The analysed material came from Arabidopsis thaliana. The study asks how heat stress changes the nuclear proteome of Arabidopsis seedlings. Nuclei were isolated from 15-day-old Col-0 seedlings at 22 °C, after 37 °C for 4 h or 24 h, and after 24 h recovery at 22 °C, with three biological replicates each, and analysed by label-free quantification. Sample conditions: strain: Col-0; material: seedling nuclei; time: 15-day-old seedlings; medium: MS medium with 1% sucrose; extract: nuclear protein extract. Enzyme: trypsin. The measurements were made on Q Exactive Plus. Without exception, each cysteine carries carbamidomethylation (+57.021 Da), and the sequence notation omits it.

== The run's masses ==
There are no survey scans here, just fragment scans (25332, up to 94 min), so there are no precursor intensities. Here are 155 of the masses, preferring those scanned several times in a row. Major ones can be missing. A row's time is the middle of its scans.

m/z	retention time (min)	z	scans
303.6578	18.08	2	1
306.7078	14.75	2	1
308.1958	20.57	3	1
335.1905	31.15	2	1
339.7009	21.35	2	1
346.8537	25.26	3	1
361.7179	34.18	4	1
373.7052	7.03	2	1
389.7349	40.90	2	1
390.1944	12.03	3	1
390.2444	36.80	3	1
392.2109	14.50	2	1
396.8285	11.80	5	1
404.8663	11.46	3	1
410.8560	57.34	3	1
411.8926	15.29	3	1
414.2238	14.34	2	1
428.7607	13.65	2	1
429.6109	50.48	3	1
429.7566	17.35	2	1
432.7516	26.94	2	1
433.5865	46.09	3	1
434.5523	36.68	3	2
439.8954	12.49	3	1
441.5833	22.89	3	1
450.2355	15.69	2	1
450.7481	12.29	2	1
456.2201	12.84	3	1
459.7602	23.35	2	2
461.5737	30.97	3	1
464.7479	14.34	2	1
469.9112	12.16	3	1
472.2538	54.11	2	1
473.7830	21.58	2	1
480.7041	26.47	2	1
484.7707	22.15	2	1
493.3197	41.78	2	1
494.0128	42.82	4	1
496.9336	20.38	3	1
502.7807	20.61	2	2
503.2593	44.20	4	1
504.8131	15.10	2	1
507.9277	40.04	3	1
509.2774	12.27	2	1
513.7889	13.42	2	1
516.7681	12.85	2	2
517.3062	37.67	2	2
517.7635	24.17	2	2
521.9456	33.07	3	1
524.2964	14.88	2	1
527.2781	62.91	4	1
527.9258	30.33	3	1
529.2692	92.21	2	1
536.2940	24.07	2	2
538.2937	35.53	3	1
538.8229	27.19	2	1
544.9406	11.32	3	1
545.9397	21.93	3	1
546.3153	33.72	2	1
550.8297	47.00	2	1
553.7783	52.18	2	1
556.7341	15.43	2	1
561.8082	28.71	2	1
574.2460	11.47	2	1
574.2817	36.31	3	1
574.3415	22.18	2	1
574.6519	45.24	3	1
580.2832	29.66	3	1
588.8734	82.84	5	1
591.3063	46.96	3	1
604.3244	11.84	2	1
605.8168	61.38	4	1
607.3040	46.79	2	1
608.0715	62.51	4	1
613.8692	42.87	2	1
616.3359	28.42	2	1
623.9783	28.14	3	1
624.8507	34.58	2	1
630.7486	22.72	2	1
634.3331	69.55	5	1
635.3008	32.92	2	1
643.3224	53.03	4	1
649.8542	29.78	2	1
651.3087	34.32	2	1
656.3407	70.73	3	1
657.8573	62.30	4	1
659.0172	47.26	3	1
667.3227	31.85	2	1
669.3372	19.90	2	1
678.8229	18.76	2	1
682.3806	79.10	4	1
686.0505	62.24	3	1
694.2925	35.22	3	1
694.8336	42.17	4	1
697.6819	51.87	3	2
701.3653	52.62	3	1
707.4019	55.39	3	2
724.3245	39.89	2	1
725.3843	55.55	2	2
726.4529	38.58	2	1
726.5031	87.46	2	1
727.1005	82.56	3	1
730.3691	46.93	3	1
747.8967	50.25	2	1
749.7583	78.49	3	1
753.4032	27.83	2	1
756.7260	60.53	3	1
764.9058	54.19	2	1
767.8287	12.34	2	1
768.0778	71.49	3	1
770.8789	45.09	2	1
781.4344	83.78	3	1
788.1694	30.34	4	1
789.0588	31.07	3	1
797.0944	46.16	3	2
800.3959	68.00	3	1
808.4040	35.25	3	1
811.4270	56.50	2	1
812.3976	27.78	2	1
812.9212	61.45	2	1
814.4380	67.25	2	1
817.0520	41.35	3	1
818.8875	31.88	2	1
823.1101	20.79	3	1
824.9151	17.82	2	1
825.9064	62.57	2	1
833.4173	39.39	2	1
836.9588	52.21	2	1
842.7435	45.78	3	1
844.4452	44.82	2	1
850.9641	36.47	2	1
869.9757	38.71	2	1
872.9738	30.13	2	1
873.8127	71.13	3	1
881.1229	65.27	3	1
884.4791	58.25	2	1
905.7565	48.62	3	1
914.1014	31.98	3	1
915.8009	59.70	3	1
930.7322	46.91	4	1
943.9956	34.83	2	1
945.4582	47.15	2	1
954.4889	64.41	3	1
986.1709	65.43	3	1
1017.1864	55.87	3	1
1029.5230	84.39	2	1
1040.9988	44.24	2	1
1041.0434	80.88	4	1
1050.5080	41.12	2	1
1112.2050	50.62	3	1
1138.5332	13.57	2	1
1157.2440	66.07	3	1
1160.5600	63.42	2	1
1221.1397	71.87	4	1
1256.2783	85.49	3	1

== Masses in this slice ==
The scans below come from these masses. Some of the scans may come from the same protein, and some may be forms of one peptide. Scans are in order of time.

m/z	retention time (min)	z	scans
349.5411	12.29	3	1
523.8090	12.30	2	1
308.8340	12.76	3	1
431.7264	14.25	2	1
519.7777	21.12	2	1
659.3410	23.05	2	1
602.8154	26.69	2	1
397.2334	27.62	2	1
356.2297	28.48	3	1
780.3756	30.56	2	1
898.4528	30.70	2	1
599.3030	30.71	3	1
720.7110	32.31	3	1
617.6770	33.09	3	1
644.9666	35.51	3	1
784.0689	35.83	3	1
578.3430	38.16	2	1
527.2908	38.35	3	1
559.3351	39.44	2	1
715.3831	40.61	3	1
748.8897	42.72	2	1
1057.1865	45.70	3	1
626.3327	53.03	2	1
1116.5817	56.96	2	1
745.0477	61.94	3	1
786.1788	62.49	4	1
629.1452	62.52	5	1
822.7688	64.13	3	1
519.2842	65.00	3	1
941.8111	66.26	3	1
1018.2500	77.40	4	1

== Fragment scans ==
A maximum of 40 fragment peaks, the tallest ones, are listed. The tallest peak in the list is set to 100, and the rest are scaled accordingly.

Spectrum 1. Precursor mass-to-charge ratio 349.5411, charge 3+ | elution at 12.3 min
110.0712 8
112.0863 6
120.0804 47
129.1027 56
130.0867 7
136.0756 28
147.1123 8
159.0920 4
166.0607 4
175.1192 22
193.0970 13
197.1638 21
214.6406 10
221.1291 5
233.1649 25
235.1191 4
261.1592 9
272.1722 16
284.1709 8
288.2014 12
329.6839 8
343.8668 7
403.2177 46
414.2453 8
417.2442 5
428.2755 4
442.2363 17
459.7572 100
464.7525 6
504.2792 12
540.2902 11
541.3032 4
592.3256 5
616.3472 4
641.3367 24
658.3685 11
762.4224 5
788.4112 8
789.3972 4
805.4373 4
Candidate: KLFTERPR, probability 0.99
Protein: Glutathione S-transferase F2 (GSTF2, P46422) (or a close relative)
Interpreted peaks:
175.1192 y1
272.1722 y2
428.2755 y3
214.6406 y3^2
658.3685 y5
329.6839 y5^2
805.4373 y6
403.2177 y6^2
459.7572 y7^2
540.2902 y4-NH3
641.3367 y5-NH3
788.4112 y6-NH3
343.8668 precursor-NH3^3
233.1649 internal LF-CO
261.1592 internal LF
112.0863 R-NH3 immonium
120.0804 F immonium

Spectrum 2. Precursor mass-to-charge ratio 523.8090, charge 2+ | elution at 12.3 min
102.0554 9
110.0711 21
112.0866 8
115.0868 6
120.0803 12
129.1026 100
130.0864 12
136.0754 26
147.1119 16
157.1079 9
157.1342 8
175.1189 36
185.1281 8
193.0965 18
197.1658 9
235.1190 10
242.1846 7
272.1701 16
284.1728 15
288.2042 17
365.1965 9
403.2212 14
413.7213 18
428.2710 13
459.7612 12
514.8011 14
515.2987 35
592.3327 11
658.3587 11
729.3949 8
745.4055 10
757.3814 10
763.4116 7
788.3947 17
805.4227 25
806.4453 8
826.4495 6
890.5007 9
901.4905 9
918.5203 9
The same neutral mass as scan 1, in a different charge state and at about the same time. Recurring here: scan 1's y1, y2, y3, y5, y6, y6^2 and y7^2.
Candidate: KLFTERPR, probability 0.99
Protein: Glutathione S-transferase F2 (GSTF2, P46422) (or a close relative)
Interpreted peaks:
175.1189 y1
272.1701 y2
428.2710 y3
658.3587 y5
805.4227 y6
403.2212 y6^2
918.5203 y7
459.7612 y7^2
242.1846 b2
157.1079 y1-H2O
788.3947 y6-NH3
901.4905 y7-NH3
514.8011 precursor-H2O^2
515.2987 precursor-NH3^2
102.0554 E immonium
112.0866 R-NH3 immonium
120.0803 F immonium

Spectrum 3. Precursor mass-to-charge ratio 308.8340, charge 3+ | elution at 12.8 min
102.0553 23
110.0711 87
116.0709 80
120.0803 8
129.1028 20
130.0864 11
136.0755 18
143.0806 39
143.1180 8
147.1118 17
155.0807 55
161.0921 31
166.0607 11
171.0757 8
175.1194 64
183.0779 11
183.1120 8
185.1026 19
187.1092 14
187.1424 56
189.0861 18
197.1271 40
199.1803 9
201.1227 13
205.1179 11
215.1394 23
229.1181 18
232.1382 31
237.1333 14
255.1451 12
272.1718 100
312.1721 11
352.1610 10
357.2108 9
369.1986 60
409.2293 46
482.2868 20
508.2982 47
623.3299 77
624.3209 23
Candidate: STLDVHPR, probability 0.99
Protein: Outer envelope pore protein 37, chloroplastic (OEP37, O80565)
Interpreted peaks:
175.1194 y1
272.1718 y2
409.2293 y3
205.1179 y3^2
508.2982 y4
623.3299 y5
312.1721 y5^2
189.0861 b2
255.1451 y2-NH3
171.0757 b2-H2O
161.0921 a2
187.1424 internal TL-CO
197.1271 internal TL-H2O
201.1227 internal LD-CO
215.1394 internal TL
229.1181 internal LD
237.1333 internal VH
352.1610 internal DVH
110.0711 H immonium

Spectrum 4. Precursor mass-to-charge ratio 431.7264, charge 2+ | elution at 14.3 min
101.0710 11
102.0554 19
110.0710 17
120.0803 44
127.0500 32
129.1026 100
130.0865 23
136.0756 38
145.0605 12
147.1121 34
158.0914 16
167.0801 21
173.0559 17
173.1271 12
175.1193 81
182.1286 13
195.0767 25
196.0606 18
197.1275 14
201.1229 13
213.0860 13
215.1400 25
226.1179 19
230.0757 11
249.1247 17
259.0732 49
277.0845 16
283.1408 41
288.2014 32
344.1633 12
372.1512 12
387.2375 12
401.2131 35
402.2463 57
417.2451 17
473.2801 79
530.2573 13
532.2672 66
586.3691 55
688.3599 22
Candidate: EM(ox)IAGGIR, probability 0.99
Protein: Serine carboxypeptidase-like 25 (SCPL25, Q8L9Y0)
Interpreted peaks:
175.1193 y1
288.2014 y2
402.2463 y4
473.2801 y5
586.3691 y6
277.0845 b2
158.0914 y1-NH3
213.0860 b2-CH4SO
259.0732 b2-H2O
102.0554 a1

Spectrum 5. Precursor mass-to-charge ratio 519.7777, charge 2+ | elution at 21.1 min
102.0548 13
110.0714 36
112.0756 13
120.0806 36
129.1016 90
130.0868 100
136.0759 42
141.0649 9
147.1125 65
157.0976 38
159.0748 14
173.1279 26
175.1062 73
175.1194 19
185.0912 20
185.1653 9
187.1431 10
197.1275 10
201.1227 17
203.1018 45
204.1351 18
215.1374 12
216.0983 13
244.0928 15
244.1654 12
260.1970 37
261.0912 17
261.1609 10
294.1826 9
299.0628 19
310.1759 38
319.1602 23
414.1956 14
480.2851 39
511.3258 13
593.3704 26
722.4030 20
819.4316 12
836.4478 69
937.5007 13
Candidate: TTNELGLYK, probability 0.99
Protein: hypothetical protein (At5g41050, A0A178UR30)
Interpreted peaks:
147.1125 y1
310.1759 y2
480.2851 y4
593.3704 y5
722.4030 y6
836.4478 y7
937.5007 y8
203.1018 b2
129.1016 y1-H2O
130.0868 y1-NH3
819.4316 y7-NH3
185.0912 b2-H2O
175.1062 a2
216.0983 internal TN
244.0928 internal NE
414.1956 internal NELG
102.0548 E immonium
136.0759 Y immonium

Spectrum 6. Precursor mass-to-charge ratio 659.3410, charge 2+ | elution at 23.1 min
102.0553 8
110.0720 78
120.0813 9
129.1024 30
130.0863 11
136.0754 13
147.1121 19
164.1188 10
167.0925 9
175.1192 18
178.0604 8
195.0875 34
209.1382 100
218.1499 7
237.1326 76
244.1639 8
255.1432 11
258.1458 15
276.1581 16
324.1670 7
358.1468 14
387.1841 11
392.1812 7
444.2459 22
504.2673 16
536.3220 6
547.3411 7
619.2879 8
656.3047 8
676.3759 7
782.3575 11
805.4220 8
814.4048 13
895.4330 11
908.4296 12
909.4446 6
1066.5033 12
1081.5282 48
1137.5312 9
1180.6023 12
Candidate: HVSVLYDVEEK, probability 0.99
Protein: Outer envelope pore protein 37, chloroplastic (OEP37, O80565)
Interpreted peaks:
147.1121 y1
276.1581 y2
504.2673 y4
619.2879 y5
782.3575 y6
895.4330 y7
1081.5282 y9
1180.6023 y10
237.1326 b2
324.1670 b3
536.3220 b5
814.4048 b7
129.1024 y1-H2O
130.0863 y1-NH3
258.1458 y2-H2O
387.1841 y3-H2O
209.1382 a2
392.1812 internal LYD
102.0553 E immonium
110.0720 H immonium
136.0754 Y immonium

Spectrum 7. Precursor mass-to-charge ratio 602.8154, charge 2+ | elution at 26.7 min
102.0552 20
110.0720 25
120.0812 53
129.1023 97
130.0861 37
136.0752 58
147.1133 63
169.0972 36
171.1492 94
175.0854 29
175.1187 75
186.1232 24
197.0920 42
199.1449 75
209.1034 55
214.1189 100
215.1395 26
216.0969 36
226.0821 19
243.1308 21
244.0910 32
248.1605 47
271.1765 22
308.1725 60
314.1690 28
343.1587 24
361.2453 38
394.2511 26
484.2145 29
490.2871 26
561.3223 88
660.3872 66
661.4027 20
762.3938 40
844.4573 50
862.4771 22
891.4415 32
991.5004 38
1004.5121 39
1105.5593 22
Candidate: VNEW(ox)VAEITK, probability 0.90
Protein: Glutathione S-transferase F2 (GSTF2, P46422) (or a close relative)
Interpreted peaks:
147.1133 y1
248.1605 y2
361.2453 y3
490.2871 y4
561.3223 y5
660.3872 y6
862.4771 y7
991.5004 y8
1105.5593 y9
214.1189 b2
343.1587 b3
129.1023 y1-H2O
130.0861 y1-NH3
844.4573 y7-H2O
197.0920 b2-NH3
186.1232 a2
314.1690 internal AEI
102.0552 E immonium

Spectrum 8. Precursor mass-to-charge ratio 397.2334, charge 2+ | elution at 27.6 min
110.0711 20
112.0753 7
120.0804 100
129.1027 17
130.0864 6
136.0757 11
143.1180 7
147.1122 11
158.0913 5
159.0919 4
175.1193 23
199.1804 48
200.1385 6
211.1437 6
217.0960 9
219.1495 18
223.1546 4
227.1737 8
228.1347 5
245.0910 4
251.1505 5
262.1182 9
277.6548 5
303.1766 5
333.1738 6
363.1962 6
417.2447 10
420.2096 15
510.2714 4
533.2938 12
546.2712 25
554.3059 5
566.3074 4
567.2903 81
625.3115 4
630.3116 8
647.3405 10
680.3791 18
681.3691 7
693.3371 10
Candidate: LLGFTSR, probability 0.99
Protein: Protein DEHYDRATION-INDUCED 19 (DI19-1, Q39083)
Interpreted peaks:
175.1193 y1
363.1962 y3
510.2714 y4
567.2903 y5
680.3791 y6
227.1737 b2
158.0913 y1-NH3
199.1804 a2
120.0804 F immonium

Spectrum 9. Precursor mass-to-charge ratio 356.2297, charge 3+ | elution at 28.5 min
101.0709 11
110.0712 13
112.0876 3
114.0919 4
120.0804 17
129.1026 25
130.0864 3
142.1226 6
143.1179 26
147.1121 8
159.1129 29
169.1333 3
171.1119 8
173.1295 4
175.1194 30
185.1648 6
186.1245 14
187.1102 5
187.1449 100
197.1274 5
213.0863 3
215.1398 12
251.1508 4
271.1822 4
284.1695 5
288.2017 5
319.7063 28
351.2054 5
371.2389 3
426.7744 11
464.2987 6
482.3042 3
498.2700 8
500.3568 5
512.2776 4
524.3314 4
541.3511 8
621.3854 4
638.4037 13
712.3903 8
Candidate: TITLPPLRR, probability 0.99
Protein: hypothetical protein (AT9943_LOCUS1829, A0A7G2DV10)
Interpreted peaks:
175.1194 y1
541.3511 y4
271.1822 y4^2
638.4037 y5
319.7063 y5^2
426.7744 y7^2
215.1398 b2
524.3314 y4-NH3
621.3854 y5-NH3
197.1274 b2-H2O
187.1449 a2
464.2987 internal PPLR
112.0876 R-NH3 immonium

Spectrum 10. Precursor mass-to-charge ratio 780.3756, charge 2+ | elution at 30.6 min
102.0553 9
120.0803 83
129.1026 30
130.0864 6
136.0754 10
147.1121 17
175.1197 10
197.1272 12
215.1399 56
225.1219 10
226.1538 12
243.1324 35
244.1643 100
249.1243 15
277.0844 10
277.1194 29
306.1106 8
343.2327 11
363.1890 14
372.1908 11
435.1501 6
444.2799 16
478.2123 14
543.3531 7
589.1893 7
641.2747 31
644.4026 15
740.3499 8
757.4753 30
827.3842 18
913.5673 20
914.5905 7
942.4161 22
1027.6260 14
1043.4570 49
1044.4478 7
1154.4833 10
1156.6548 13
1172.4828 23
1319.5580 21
Candidate: TIQEHMSESEQLK, probability 0.98
Protein: COP1-interactive protein 1 (CIP1, F4JZY1)
Interpreted peaks:
147.1121 y1
215.1399 b2
740.3499 b6
827.3842 b7
1043.4570 b9
1172.4828 b10
129.1026 y1-H2O
130.0864 y1-NH3
197.1272 b2-H2O
1154.4833 b10-H2O
102.0553 E immonium

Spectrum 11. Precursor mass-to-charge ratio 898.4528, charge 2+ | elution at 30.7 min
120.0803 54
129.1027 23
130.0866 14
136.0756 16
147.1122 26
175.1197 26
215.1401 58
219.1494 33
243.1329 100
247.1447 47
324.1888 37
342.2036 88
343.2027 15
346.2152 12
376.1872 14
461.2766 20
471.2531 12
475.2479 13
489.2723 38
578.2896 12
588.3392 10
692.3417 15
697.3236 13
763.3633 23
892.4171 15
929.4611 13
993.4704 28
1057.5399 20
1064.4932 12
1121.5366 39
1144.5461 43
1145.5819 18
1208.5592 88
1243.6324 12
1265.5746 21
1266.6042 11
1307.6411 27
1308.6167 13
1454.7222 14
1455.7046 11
Candidate: EIVFVSGATEANNM(ox)AVK, probability 0.99
Protein: Cysteine desulfurase, mitochondrial (NIFS1, O49543)
Interpreted peaks:
147.1122 y1
578.2896 y5
692.3417 y6
763.3633 y7
892.4171 y8
993.4704 y9
1064.4932 y10
1121.5366 y11
1208.5592 y12
1307.6411 y13
1454.7222 y14
243.1329 b2
342.2036 b3
489.2723 b4
588.3392 b5
129.1027 y1-H2O
130.0866 y1-NH3
1243.6324 y13-CH4SO
324.1888 b3-H2O
471.2531 b4-H2O
215.1401 a2
461.2766 a4
219.1494 internal VF-CO
247.1447 internal VF
346.2152 internal VFV
120.0803 F immonium

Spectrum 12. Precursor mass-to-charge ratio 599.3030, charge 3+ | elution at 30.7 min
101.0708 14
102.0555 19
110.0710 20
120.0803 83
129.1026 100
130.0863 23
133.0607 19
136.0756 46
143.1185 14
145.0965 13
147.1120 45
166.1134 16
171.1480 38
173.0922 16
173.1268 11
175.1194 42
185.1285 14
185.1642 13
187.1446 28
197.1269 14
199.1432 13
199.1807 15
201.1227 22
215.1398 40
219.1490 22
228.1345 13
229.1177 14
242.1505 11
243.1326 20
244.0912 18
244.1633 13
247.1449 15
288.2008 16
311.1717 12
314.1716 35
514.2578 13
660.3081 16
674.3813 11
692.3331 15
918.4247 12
The same neutral mass as scan 11, at another charge and at about the same time. Recurring here: that scan's b2, y1 and y6.
Candidate: EIVFVSGATEANNM(ox)AVK, probability 0.60
Protein: Cysteine desulfurase, mitochondrial (NIFS1, O49543), if the peptide is right
Interpreted peaks:
147.1120 y1
692.3331 y6
243.1326 b2
129.1026 y1-H2O
130.0863 y1-NH3
102.0555 a1
215.1398 a2
120.0803 F immonium

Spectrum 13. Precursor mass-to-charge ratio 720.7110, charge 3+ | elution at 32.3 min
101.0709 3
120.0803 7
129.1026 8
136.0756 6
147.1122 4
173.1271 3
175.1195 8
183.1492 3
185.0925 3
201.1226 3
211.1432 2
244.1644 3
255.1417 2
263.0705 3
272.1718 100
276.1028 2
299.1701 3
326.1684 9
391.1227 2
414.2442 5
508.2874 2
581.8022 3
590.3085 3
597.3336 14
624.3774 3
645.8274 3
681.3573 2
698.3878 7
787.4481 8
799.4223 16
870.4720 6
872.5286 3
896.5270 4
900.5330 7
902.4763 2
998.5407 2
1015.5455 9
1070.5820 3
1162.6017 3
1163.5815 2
Candidate: ISGRPLYLDM(ox)QATTPIDPR, probability 0.99
Protein: Cysteine desulfurase, mitochondrial (NIFS1, O49543)
Interpreted peaks:
175.1195 y1
272.1718 y2
597.3336 y5
299.1701 y5^2
698.3878 y6
799.4223 y7
870.4720 y8
998.5407 y9
201.1226 b2
414.2442 b4
624.3774 b6
787.4481 b7
900.5330 b8
1015.5455 b9
508.2874 b9^2
1162.6017 b10
581.8022 b10^2
645.8274 b11^2
681.3573 b12^2
255.1417 y2-NH3
173.1271 a2
183.1492 internal PL-CO
211.1432 internal PL
263.0705 internal DM(ox)
276.1028 internal M(ox)Q
101.0709 Q immonium
136.0756 Y immonium

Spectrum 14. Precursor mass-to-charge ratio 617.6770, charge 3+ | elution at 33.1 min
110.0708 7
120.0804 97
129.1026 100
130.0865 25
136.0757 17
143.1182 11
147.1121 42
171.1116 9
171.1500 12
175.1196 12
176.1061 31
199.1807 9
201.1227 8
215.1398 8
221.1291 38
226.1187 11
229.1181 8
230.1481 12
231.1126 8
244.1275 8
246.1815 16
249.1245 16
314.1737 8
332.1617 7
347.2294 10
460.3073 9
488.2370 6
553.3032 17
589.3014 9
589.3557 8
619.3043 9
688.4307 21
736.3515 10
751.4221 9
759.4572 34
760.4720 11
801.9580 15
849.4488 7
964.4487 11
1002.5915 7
Candidate: FTTKEEIDKAVELTVK, probability 0.99
Protein: Cysteine desulfurase, mitochondrial (NIFS1, O49543)
Interpreted peaks:
147.1121 y1
246.1815 y2
347.2294 y3
460.3073 y4
589.3557 y5
688.4307 y6
759.4572 y7
1002.5915 y9
751.4221 y13^2
801.9580 y14^2
249.1245 b2
736.3515 b6
849.4488 b7
964.4487 b8
129.1026 y1-H2O
130.0865 y1-NH3
231.1126 b2-H2O
332.1617 b3-H2O
589.3014 b5-H2O
221.1291 a2
143.1182 internal AV-CO
171.1116 internal AV
201.1227 internal TV
215.1398 internal LT
229.1181 internal ID
230.1481 internal TK
244.1275 internal DK
488.2370 internal TKEE
120.0804 F immonium

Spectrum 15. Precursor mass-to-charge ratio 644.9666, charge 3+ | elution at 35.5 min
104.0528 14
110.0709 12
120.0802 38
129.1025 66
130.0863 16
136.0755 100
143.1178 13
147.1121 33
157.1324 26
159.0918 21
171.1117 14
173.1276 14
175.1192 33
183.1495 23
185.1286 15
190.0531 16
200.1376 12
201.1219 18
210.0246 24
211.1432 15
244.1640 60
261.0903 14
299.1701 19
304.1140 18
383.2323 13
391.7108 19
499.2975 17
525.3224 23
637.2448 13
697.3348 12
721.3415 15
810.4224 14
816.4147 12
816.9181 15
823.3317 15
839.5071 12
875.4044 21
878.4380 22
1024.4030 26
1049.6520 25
Candidate: YPIEHGIVSNWDDMEK, probability 0.90
Protein: Actin-7 (ACT7, P53492) (or a close relative)
Interpreted peaks:
147.1121 y1
637.2448 y5
823.3317 y6
1024.4030 y8
697.3348 b6
810.4224 b7
129.1025 y1-H2O
130.0863 y1-NH3
104.0528 M immonium
110.0709 H immonium
136.0755 Y immonium
159.0918 W immonium

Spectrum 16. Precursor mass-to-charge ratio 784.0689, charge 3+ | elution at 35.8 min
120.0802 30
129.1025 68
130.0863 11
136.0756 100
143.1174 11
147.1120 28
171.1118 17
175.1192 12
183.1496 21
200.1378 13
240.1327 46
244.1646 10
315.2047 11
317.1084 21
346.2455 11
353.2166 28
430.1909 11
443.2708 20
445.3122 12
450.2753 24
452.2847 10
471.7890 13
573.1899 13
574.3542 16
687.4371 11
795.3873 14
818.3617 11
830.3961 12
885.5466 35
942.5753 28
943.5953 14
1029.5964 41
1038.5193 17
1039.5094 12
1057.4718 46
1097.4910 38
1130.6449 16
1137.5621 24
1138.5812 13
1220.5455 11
Candidate: (pyro)-QKPISEEFDYTSGPTIEVAKK, probability 0.99
Protein: Large ribosomal subunit protein uL18c (RPL18, Q9SX68)
Interpreted peaks:
147.1120 y1
346.2455 y3
445.3122 y4
574.3542 y5
687.4371 y6
885.5466 y8
443.2708 y8^2
942.5753 y9
471.7890 y9^2
1029.5964 y10
1130.6449 y11
240.1327 b2
450.2753 b4
795.3873 b7
1057.4718 b9
1220.5455 b10
129.1025 y1-H2O
130.0863 y1-NH3
143.1174 internal VA-CO
171.1118 internal VA
200.1378 internal AK
120.0802 F immonium
136.0756 Y immonium

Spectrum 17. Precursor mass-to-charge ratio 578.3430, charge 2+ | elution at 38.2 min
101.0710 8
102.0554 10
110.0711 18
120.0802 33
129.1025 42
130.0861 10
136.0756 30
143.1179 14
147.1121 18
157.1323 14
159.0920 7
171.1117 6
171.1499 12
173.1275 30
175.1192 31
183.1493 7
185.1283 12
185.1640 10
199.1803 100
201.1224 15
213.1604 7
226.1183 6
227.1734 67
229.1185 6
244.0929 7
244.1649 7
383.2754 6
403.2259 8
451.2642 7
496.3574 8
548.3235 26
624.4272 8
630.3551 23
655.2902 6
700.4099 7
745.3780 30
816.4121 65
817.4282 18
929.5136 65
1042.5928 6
Candidate: LLIADNLVER, probability 0.99
Protein: Uncharacterized protein F13G24.110 (F13G24.110, Q9SD93)
Interpreted peaks:
175.1192 y1
403.2259 y3
630.3551 y5
745.3780 y6
816.4121 y7
929.5136 y8
1042.5928 y9
227.1734 b2
199.1803 a2
157.1323 internal IA-CO
185.1283 internal IA
185.1640 internal LV-CO
201.1224 internal VE-CO
213.1604 internal LV
229.1185 internal VE
102.0554 E immonium

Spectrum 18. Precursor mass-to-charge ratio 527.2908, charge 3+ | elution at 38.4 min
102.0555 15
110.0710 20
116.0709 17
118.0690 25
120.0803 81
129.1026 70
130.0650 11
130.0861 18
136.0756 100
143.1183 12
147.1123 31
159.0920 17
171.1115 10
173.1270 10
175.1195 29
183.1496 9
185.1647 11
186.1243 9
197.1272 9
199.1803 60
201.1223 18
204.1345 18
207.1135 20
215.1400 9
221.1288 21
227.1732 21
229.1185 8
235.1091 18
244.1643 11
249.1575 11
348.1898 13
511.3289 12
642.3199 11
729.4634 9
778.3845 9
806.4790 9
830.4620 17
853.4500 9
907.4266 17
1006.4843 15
Candidate: LLAYLVETEMNKR, probability 0.90
Protein: Pyrophosphate--fructose 6-phosphate 1-phosphotransferase subunit alpha 1 (PFP-ALPHA1, Q9SYP2) (or a close relative)
Interpreted peaks:
175.1195 y1
778.3845 y6
907.4266 y7
1006.4843 y8
227.1732 b2
199.1803 a2
348.1898 internal LAY
102.0555 E immonium
136.0756 Y immonium

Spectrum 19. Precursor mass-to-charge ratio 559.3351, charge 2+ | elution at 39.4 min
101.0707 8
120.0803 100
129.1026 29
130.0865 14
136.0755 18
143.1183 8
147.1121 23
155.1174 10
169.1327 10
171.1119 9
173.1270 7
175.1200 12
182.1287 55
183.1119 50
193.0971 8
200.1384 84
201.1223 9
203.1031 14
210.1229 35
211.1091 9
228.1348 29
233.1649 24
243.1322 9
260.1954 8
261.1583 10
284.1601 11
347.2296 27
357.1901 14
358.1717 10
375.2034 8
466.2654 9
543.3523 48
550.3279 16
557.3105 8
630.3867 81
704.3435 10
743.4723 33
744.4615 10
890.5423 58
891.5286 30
Candidate: QVFISPVSLK, probability 0.99
Protein: Protein DEHYDRATION-INDUCED 19 (DI19-1, Q39083)
Interpreted peaks:
147.1121 y1
260.1954 y2
347.2296 y3
543.3523 y5
630.3867 y6
743.4723 y7
890.5423 y8
228.1348 b2
375.2034 b3
129.1026 y1-H2O
130.0865 y1-NH3
210.1229 b2-H2O
211.1091 b2-NH3
357.1901 b3-H2O
358.1717 b3-NH3
557.3105 b5-H2O
101.0707 a1
200.1384 a2
550.3279 precursor-H2O^2
173.1270 internal IS-CO
183.1119 internal IS-H2O
201.1223 internal IS
233.1649 internal FI-CO
261.1583 internal FI
284.1601 internal SPV
120.0803 F immonium

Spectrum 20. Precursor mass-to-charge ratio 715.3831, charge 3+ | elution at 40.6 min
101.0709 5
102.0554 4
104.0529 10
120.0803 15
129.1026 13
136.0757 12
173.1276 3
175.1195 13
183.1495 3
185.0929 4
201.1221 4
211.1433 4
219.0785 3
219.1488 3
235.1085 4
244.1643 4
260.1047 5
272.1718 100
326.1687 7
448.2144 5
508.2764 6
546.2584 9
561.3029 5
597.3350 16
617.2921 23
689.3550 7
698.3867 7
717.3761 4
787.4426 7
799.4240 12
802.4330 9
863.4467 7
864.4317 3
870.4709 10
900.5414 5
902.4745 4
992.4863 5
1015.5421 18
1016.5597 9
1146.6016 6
Against scan 13, the neutral mass is about 15.98 Da lighter. The peaks in common include that scan's b9, b9^2, y1, y2, y5, y6, y7 and y8. Moved by the same mass: that scan's b10 to 1146.6016.
Candidate: ISGRPLYLDMQATTPIDPR, probability 0.99
Protein: Cysteine desulfurase, mitochondrial (NIFS1, O49543)
Interpreted peaks:
175.1195 y1
272.1718 y2
597.3350 y5
698.3867 y6
799.4240 y7
870.4709 y8
201.1221 b2
787.4426 b7
900.5414 b8
1015.5421 b9
508.2764 b9^2
1146.6016 b10
173.1276 a2
183.1495 internal PL-CO
211.1433 internal PL
260.1047 internal MQ
326.1687 internal PID
101.0709 Q immonium
104.0529 M immonium
136.0757 Y immonium

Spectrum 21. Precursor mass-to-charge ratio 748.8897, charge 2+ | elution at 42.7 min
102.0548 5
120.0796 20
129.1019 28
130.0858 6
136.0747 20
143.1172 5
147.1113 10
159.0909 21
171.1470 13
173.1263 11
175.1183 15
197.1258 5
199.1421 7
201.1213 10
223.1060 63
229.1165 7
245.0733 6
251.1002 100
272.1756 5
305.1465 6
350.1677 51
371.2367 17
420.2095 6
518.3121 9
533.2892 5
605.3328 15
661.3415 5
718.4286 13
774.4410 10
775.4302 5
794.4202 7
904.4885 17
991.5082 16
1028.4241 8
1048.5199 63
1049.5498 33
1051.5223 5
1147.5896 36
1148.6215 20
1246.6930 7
Candidate: SYVVGSGELSFPVR, probability 0.99
Protein: Outer envelope protein 80, chloroplastic (OEP80, Q9C5J8)
Interpreted peaks:
175.1183 y1
371.2367 y3
518.3121 y4
605.3328 y5
718.4286 y6
904.4885 y8
991.5082 y9
1048.5199 y10
1147.5896 y11
1246.6930 y12
251.1002 b2
350.1677 b3
223.1060 a2
171.1470 internal VV-CO
173.1263 internal LS-CO
197.1258 internal PV
199.1421 internal VV
201.1213 internal LS
102.0548 E immonium
120.0796 F immonium
136.0747 Y immonium

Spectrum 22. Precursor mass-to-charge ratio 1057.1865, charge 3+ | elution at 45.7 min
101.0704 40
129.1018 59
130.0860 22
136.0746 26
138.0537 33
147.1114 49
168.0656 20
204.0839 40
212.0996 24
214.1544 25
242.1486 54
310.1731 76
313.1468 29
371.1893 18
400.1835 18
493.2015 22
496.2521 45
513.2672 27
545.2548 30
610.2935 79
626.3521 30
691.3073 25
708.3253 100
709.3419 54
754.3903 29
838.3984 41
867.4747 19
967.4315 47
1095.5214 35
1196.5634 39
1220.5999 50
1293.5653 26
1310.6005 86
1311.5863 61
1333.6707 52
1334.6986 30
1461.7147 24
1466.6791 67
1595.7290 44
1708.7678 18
Candidate: SKSNQYPNTSLIQIEGVNTQEEVNWYK, probability 0.99
Protein: Large ribosomal subunit protein eL33z (RPL35AB, Q9FZH0)
Interpreted peaks:
147.1114 y1
310.1731 y2
496.2521 y3
610.2935 y4
838.3984 y6
967.4315 y7
1095.5214 y8
1196.5634 y9
1310.6005 y10
1466.6791 y12
1595.7290 y13
708.3253 b6
1220.5999 b11
1333.6707 b12
1461.7147 b13
129.1018 y1-H2O
130.0860 y1-NH3
1293.5653 y10-NH3
400.1835 b4-NH3
691.3073 b6-NH3
545.2548 b10-H2O^2
212.0996 internal PN
214.1544 internal IQ-CO
242.1486 internal IQ
313.1468 internal PNT
371.1893 internal QIE
493.2015 internal SNQY
101.0704 Q immonium
136.0746 Y immonium

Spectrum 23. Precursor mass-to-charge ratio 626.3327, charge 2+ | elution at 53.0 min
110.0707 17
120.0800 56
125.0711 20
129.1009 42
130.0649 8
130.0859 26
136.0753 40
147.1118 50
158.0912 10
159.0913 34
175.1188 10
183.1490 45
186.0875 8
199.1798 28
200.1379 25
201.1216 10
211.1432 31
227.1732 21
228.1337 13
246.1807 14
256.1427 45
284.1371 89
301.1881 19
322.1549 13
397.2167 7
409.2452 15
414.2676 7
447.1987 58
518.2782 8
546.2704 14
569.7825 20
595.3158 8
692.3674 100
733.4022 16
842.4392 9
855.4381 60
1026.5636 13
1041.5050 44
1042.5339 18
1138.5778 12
Candidate: LPWYPWYVK, probability 0.99
Protein: Serine carboxypeptidase-like 25 (SCPL25, Q8L9Y0)
Interpreted peaks:
147.1118 y1
246.1807 y2
409.2452 y3
595.3158 y4
692.3674 y5
855.4381 y6
1041.5050 y7
1138.5778 y8
569.7825 y8^2
211.1432 b2
397.2167 b3
129.1009 y1-H2O
130.0859 y1-NH3
183.1490 a2
256.1427 internal PW-CO
284.1371 internal PW
447.1987 internal PWY
546.2704 internal PWYV
136.0753 Y immonium
159.0913 W immonium

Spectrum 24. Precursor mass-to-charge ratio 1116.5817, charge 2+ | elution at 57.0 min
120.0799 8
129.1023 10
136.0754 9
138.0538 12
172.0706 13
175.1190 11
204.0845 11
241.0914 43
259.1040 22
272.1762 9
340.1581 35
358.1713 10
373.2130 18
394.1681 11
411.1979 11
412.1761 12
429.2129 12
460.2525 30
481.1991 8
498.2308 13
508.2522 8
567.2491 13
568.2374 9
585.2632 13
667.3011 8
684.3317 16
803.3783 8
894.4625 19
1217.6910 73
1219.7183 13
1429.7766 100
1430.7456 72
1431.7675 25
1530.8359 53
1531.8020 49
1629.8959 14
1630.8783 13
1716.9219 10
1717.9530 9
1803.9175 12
Candidate: NGSVASSVTPDPLLSSFISPTR, probability 0.99
Protein: Protein DEHYDRATION-INDUCED 19 (DI19-1, Q39083)
Interpreted peaks:
175.1190 y1
373.2130 y3
460.2525 y4
894.4625 y8
1217.6910 y11
1429.7766 y13
1530.8359 y14
1629.8959 y15
1716.9219 y16
1803.9175 y17
172.0706 b2
259.1040 b3
358.1713 b4
429.2129 b5
803.3783 b9
241.0914 b3-H2O
340.1581 b4-H2O
411.1979 b5-H2O
412.1761 b5-NH3
498.2308 b6-H2O
585.2632 b7-H2O
684.3317 b8-H2O
120.0799 F immonium

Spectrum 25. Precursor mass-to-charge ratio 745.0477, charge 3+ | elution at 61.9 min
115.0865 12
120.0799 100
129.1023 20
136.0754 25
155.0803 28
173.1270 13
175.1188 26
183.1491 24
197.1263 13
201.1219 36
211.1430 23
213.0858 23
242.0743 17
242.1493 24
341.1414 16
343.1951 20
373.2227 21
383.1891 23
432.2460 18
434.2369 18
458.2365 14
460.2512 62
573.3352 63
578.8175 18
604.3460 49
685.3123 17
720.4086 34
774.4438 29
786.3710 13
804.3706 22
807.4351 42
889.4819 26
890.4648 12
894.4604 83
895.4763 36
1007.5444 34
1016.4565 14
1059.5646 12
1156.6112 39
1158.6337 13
Compared with scan 24, the neutral mass is about 0.97 Da heavier. Recurring here: scan 24's y1, y3, y4 and y8.
Candidate: N(deam)GSVASSVTPDPLLSSFISPTR, probability 0.98
Protein: Protein DEHYDRATION-INDUCED 19 (DI19-1, Q39083)
Interpreted peaks:
175.1188 y1
373.2227 y3
460.2512 y4
573.3352 y5
720.4086 y6
807.4351 y7
894.4604 y8
1007.5444 y9
1059.5646 y21^2
804.3706 b9
1016.4565 b11
242.0743 b3-H2O
341.1414 b4-H2O
685.3123 b8-H2O
786.3710 b9-H2O
173.1270 internal VT-CO
183.1491 internal PL-CO
201.1219 internal VT
211.1430 internal PL
213.0858 internal PD
120.0799 F immonium

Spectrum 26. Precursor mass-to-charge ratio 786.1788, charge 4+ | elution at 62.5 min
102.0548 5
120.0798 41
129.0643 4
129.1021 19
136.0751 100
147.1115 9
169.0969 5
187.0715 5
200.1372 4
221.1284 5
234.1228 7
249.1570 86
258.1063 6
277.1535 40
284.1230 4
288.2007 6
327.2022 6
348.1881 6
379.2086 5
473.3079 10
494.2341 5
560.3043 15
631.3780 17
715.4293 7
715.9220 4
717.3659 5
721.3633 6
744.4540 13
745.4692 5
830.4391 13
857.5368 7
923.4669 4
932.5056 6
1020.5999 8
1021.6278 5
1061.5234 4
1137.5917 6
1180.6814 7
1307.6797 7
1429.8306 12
Candidate: YLAGETFTLTDLHHIPAIQYLLGTPTKK, probability 0.90
Protein: Glutathione S-transferase F2 (GSTF2, P46422)
Interpreted peaks:
147.1115 y1
473.3079 y4
631.3780 y6
744.4540 y7
857.5368 y8
1020.5999 y9
1429.8306 y13
715.4293 y13^2
1180.6814 y21^2
277.1535 b2
348.1881 b3
1061.5234 b19^2
129.1021 y1-H2O
249.1570 a2
129.0643 internal AG
169.0969 internal PA
187.0715 internal GE
258.1063 internal AGE
327.2022 internal PTK
102.0548 E immonium
120.0798 F immonium
136.0751 Y immonium

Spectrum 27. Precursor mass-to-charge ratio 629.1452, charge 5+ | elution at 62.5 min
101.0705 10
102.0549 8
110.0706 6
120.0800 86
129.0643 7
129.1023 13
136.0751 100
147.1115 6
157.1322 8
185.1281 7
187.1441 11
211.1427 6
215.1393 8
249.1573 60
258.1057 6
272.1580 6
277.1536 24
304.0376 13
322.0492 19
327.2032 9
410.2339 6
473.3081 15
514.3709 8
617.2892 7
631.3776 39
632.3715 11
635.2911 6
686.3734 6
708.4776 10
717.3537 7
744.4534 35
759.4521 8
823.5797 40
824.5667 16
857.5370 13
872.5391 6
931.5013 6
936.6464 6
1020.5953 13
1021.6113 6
Same neutral mass as scan 26, at another charge and at about the same time. The peaks in common include scan 26's b2, y1, y4, y6, y7, y8 and y9.
Candidate: YLAGETFTLTDLHHIPAIQYLLGTPTKK, probability 0.90
Protein: Glutathione S-transferase F2 (GSTF2, P46422)
Interpreted peaks:
147.1115 y1
473.3081 y4
631.3776 y6
744.4534 y7
857.5370 y8
1020.5953 y9
277.1536 b2
635.2911 b6
129.1023 y1-H2O
617.2892 b6-H2O
249.1573 a2
129.0643 internal AG
157.1322 internal LA-CO
185.1281 internal LA
211.1427 internal IP
258.1057 internal AGE
272.1580 internal LGT
410.2339 internal PAIQ
101.0705 Q immonium
102.0549 E immonium
110.0706 H immonium
120.0800 F immonium
136.0751 Y immonium

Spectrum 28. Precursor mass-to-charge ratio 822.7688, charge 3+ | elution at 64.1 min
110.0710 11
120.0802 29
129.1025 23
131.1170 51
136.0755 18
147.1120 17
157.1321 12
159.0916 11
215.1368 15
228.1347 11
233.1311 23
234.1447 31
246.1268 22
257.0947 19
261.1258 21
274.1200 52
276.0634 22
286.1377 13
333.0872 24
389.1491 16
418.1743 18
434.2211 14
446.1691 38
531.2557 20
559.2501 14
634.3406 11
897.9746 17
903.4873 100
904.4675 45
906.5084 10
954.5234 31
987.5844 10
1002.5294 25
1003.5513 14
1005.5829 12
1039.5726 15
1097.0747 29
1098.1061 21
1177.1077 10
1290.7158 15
Candidate: ICDGILNLLDSHLVPTASLAESK, probability 0.99
Protein: 14-3-3-like protein GF14 nu (GRF7, Q96300)
Interpreted peaks:
147.1120 y1
234.1447 y2
434.2211 y4
634.3406 y6
903.4873 y9
1002.5294 y10
897.9746 y17^2
954.5234 y18^2
1039.5726 y20^2
1097.0747 y21^2
1177.1077 y22^2
274.1200 b2
389.1491 b3
446.1691 b4
559.2501 b5
129.1025 y1-H2O
246.1268 a2
418.1743 a4
531.2557 a5
228.1347 internal LN
276.0634 internal CD
286.1377 internal DGI
333.0872 internal CDG
110.0710 H immonium

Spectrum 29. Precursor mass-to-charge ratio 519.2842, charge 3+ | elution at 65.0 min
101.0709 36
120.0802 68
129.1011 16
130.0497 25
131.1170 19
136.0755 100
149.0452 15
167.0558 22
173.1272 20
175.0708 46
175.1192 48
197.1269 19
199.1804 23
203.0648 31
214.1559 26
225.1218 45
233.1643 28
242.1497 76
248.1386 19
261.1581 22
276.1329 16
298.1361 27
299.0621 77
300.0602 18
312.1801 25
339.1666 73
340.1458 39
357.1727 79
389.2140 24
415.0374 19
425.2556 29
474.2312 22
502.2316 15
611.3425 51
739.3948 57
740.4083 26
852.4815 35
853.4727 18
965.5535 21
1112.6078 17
Candidate: DSLQFLIQWLHR, probability 0.99
Protein: Serine carboxypeptidase-like 25 (SCPL25, Q8L9Y0)
Interpreted peaks:
175.1192 y1
312.1801 y2
425.2556 y3
611.3425 y4
739.3948 y5
852.4815 y6
965.5535 y7
203.0648 b2
298.1361 b3-H2O
175.0708 a2
389.2140 internal LQF
101.0709 Q immonium
120.0802 F immonium

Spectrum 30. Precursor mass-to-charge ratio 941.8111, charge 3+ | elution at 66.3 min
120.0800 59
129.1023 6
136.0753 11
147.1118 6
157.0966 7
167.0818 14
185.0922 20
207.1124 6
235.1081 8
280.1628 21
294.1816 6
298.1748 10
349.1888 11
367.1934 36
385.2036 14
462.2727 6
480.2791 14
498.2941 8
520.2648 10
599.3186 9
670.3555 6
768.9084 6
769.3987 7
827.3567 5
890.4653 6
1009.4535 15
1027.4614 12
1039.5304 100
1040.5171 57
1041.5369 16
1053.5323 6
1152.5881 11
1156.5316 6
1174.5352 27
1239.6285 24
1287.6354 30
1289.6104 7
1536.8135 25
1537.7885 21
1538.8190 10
Candidate: YAYKDDALSFIPSISLPSNAASFAFK, probability 0.90
Protein: Outer envelope pore protein 37, chloroplastic (OEP37, O80565)
Interpreted peaks:
147.1118 y1
294.1816 y2
599.3186 y5
670.3555 y6
1039.5304 y10
520.2648 y10^2
1152.5881 y11
1239.6285 y12
1536.8135 y15
768.9084 y15^2
235.1081 b2
827.3567 b7
1027.4614 b9
1174.5352 b10
1287.6354 b11
129.1023 y1-H2O
890.4653 y17-NH3^2
1009.4535 b9-H2O
1156.5316 b10-H2O
207.1124 a2
157.0966 internal PS-CO
167.0818 internal PS-H2O
185.0922 internal PS
280.1628 internal IPS-H2O
298.1748 internal IPS
498.2941 internal PSISL
120.0800 F immonium
136.0753 Y immonium

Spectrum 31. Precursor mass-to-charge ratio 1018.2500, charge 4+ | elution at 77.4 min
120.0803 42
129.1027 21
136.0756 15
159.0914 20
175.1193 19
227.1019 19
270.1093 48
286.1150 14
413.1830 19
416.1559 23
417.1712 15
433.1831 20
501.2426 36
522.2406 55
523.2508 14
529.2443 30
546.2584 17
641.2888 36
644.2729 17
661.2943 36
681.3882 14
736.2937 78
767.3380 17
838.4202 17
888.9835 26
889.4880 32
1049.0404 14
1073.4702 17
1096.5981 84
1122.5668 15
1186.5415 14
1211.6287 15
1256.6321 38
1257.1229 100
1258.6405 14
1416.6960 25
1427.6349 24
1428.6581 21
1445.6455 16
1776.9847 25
Candidate: no reliable match

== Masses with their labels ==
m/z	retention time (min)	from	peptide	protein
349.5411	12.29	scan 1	KLFTERPR	GSTF2 (or a close relative)
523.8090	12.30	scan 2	KLFTERPR	GSTF2 (or a close relative)
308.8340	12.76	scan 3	STLDVHPR	OEP37
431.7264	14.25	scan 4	EM(ox)IAGGIR	SCPL25
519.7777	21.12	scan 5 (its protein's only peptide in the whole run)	TTNELGLYK	hypothetical protein (A0A178UR30) (rests on one peptide)
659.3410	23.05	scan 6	HVSVLYDVEEK	OEP37
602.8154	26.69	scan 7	VNEW(ox)VAEITK	GSTF2 (or a close relative)
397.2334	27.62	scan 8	LLGFTSR	DI19-1
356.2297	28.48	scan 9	TITLPPLRR	hypothetical protein (A0A7G2DV10)
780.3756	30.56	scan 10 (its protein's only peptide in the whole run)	TIQEHMSESEQLK	CIP1 (rests on one peptide)
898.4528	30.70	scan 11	EIVFVSGATEANNM(ox)AVK	NIFS1
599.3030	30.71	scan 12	EIVFVSGATEANNM(ox)AVK (uncertain)	NIFS1, if the peptide is right
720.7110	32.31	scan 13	ISGRPLYLDM(ox)QATTPIDPR	NIFS1
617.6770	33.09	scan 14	FTTKEEIDKAVELTVK	NIFS1
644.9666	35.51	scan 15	YPIEHGIVSNWDDMEK	ACT7 (or a close relative)
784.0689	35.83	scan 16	(pyro)-QKPISEEFDYTSGPTIEVAKK	RPL18
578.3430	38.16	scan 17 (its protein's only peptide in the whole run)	LLIADNLVER	F13G24.110 (rests on one peptide)
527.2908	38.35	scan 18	LLAYLVETEMNKR	PFP-ALPHA1 (or a close relative)
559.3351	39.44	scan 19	QVFISPVSLK	DI19-1
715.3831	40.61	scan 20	ISGRPLYLDMQATTPIDPR	NIFS1
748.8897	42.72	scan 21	SYVVGSGELSFPVR	OEP80
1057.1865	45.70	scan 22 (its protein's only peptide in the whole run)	SKSNQYPNTSLIQIEGVNTQEEVNWYK	RPL35AB (rests on one peptide)
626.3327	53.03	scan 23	LPWYPWYVK	SCPL25
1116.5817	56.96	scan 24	NGSVASSVTPDPLLSSFISPTR	DI19-1
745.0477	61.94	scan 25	N(deam)GSVASSVTPDPLLSSFISPTR	DI19-1
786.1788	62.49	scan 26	YLAGETFTLTDLHHIPAIQYLLGTPTKK	GSTF2
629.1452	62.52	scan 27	YLAGETFTLTDLHHIPAIQYLLGTPTKK	GSTF2
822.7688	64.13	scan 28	ICDGILNLLDSHLVPTASLAESK	GRF7
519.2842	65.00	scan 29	DSLQFLIQWLHR	SCPL25
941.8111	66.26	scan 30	YAYKDDALSFIPSISLPSNAASFAFK	OEP37
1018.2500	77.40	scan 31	no label	-

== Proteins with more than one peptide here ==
- Scans 1, 2, 7, 26 and 27: 3 peptides of Glutathione S-transferase F2 (GSTF2, P46422). These scans cover residues 160-204 of its 212 residues. 2 of the peptides could also come from a close relative.
- Scans 3, 6 and 30: 3 peptides of Outer envelope pore protein 37, chloroplastic (OEP37, O80565). These scans cover residues 106-116, 122-129 and 225-250 of its 343 residues.
- Scans 4, 23 and 29: 3 peptides of Serine carboxypeptidase-like 25 (SCPL25, Q8L9Y0). These scans cover residues 159-170, 379-386 and 416-424 of its 473 residues.
- Scans 8, 19, 24 and 25: 3 peptides of Protein DEHYDRATION-INDUCED 19 (DI19-1, Q39083). These scans cover residues 121-149 and 173-182 of its 206 residues.
- Scans 11, 13, 14 and 20: 3 peptides of Cysteine desulfurase, mitochondrial (NIFS1, O49543). These scans cover residues 50-68, 116-132 and 409-424 of its 453 residues. Scan 12 may belong here too.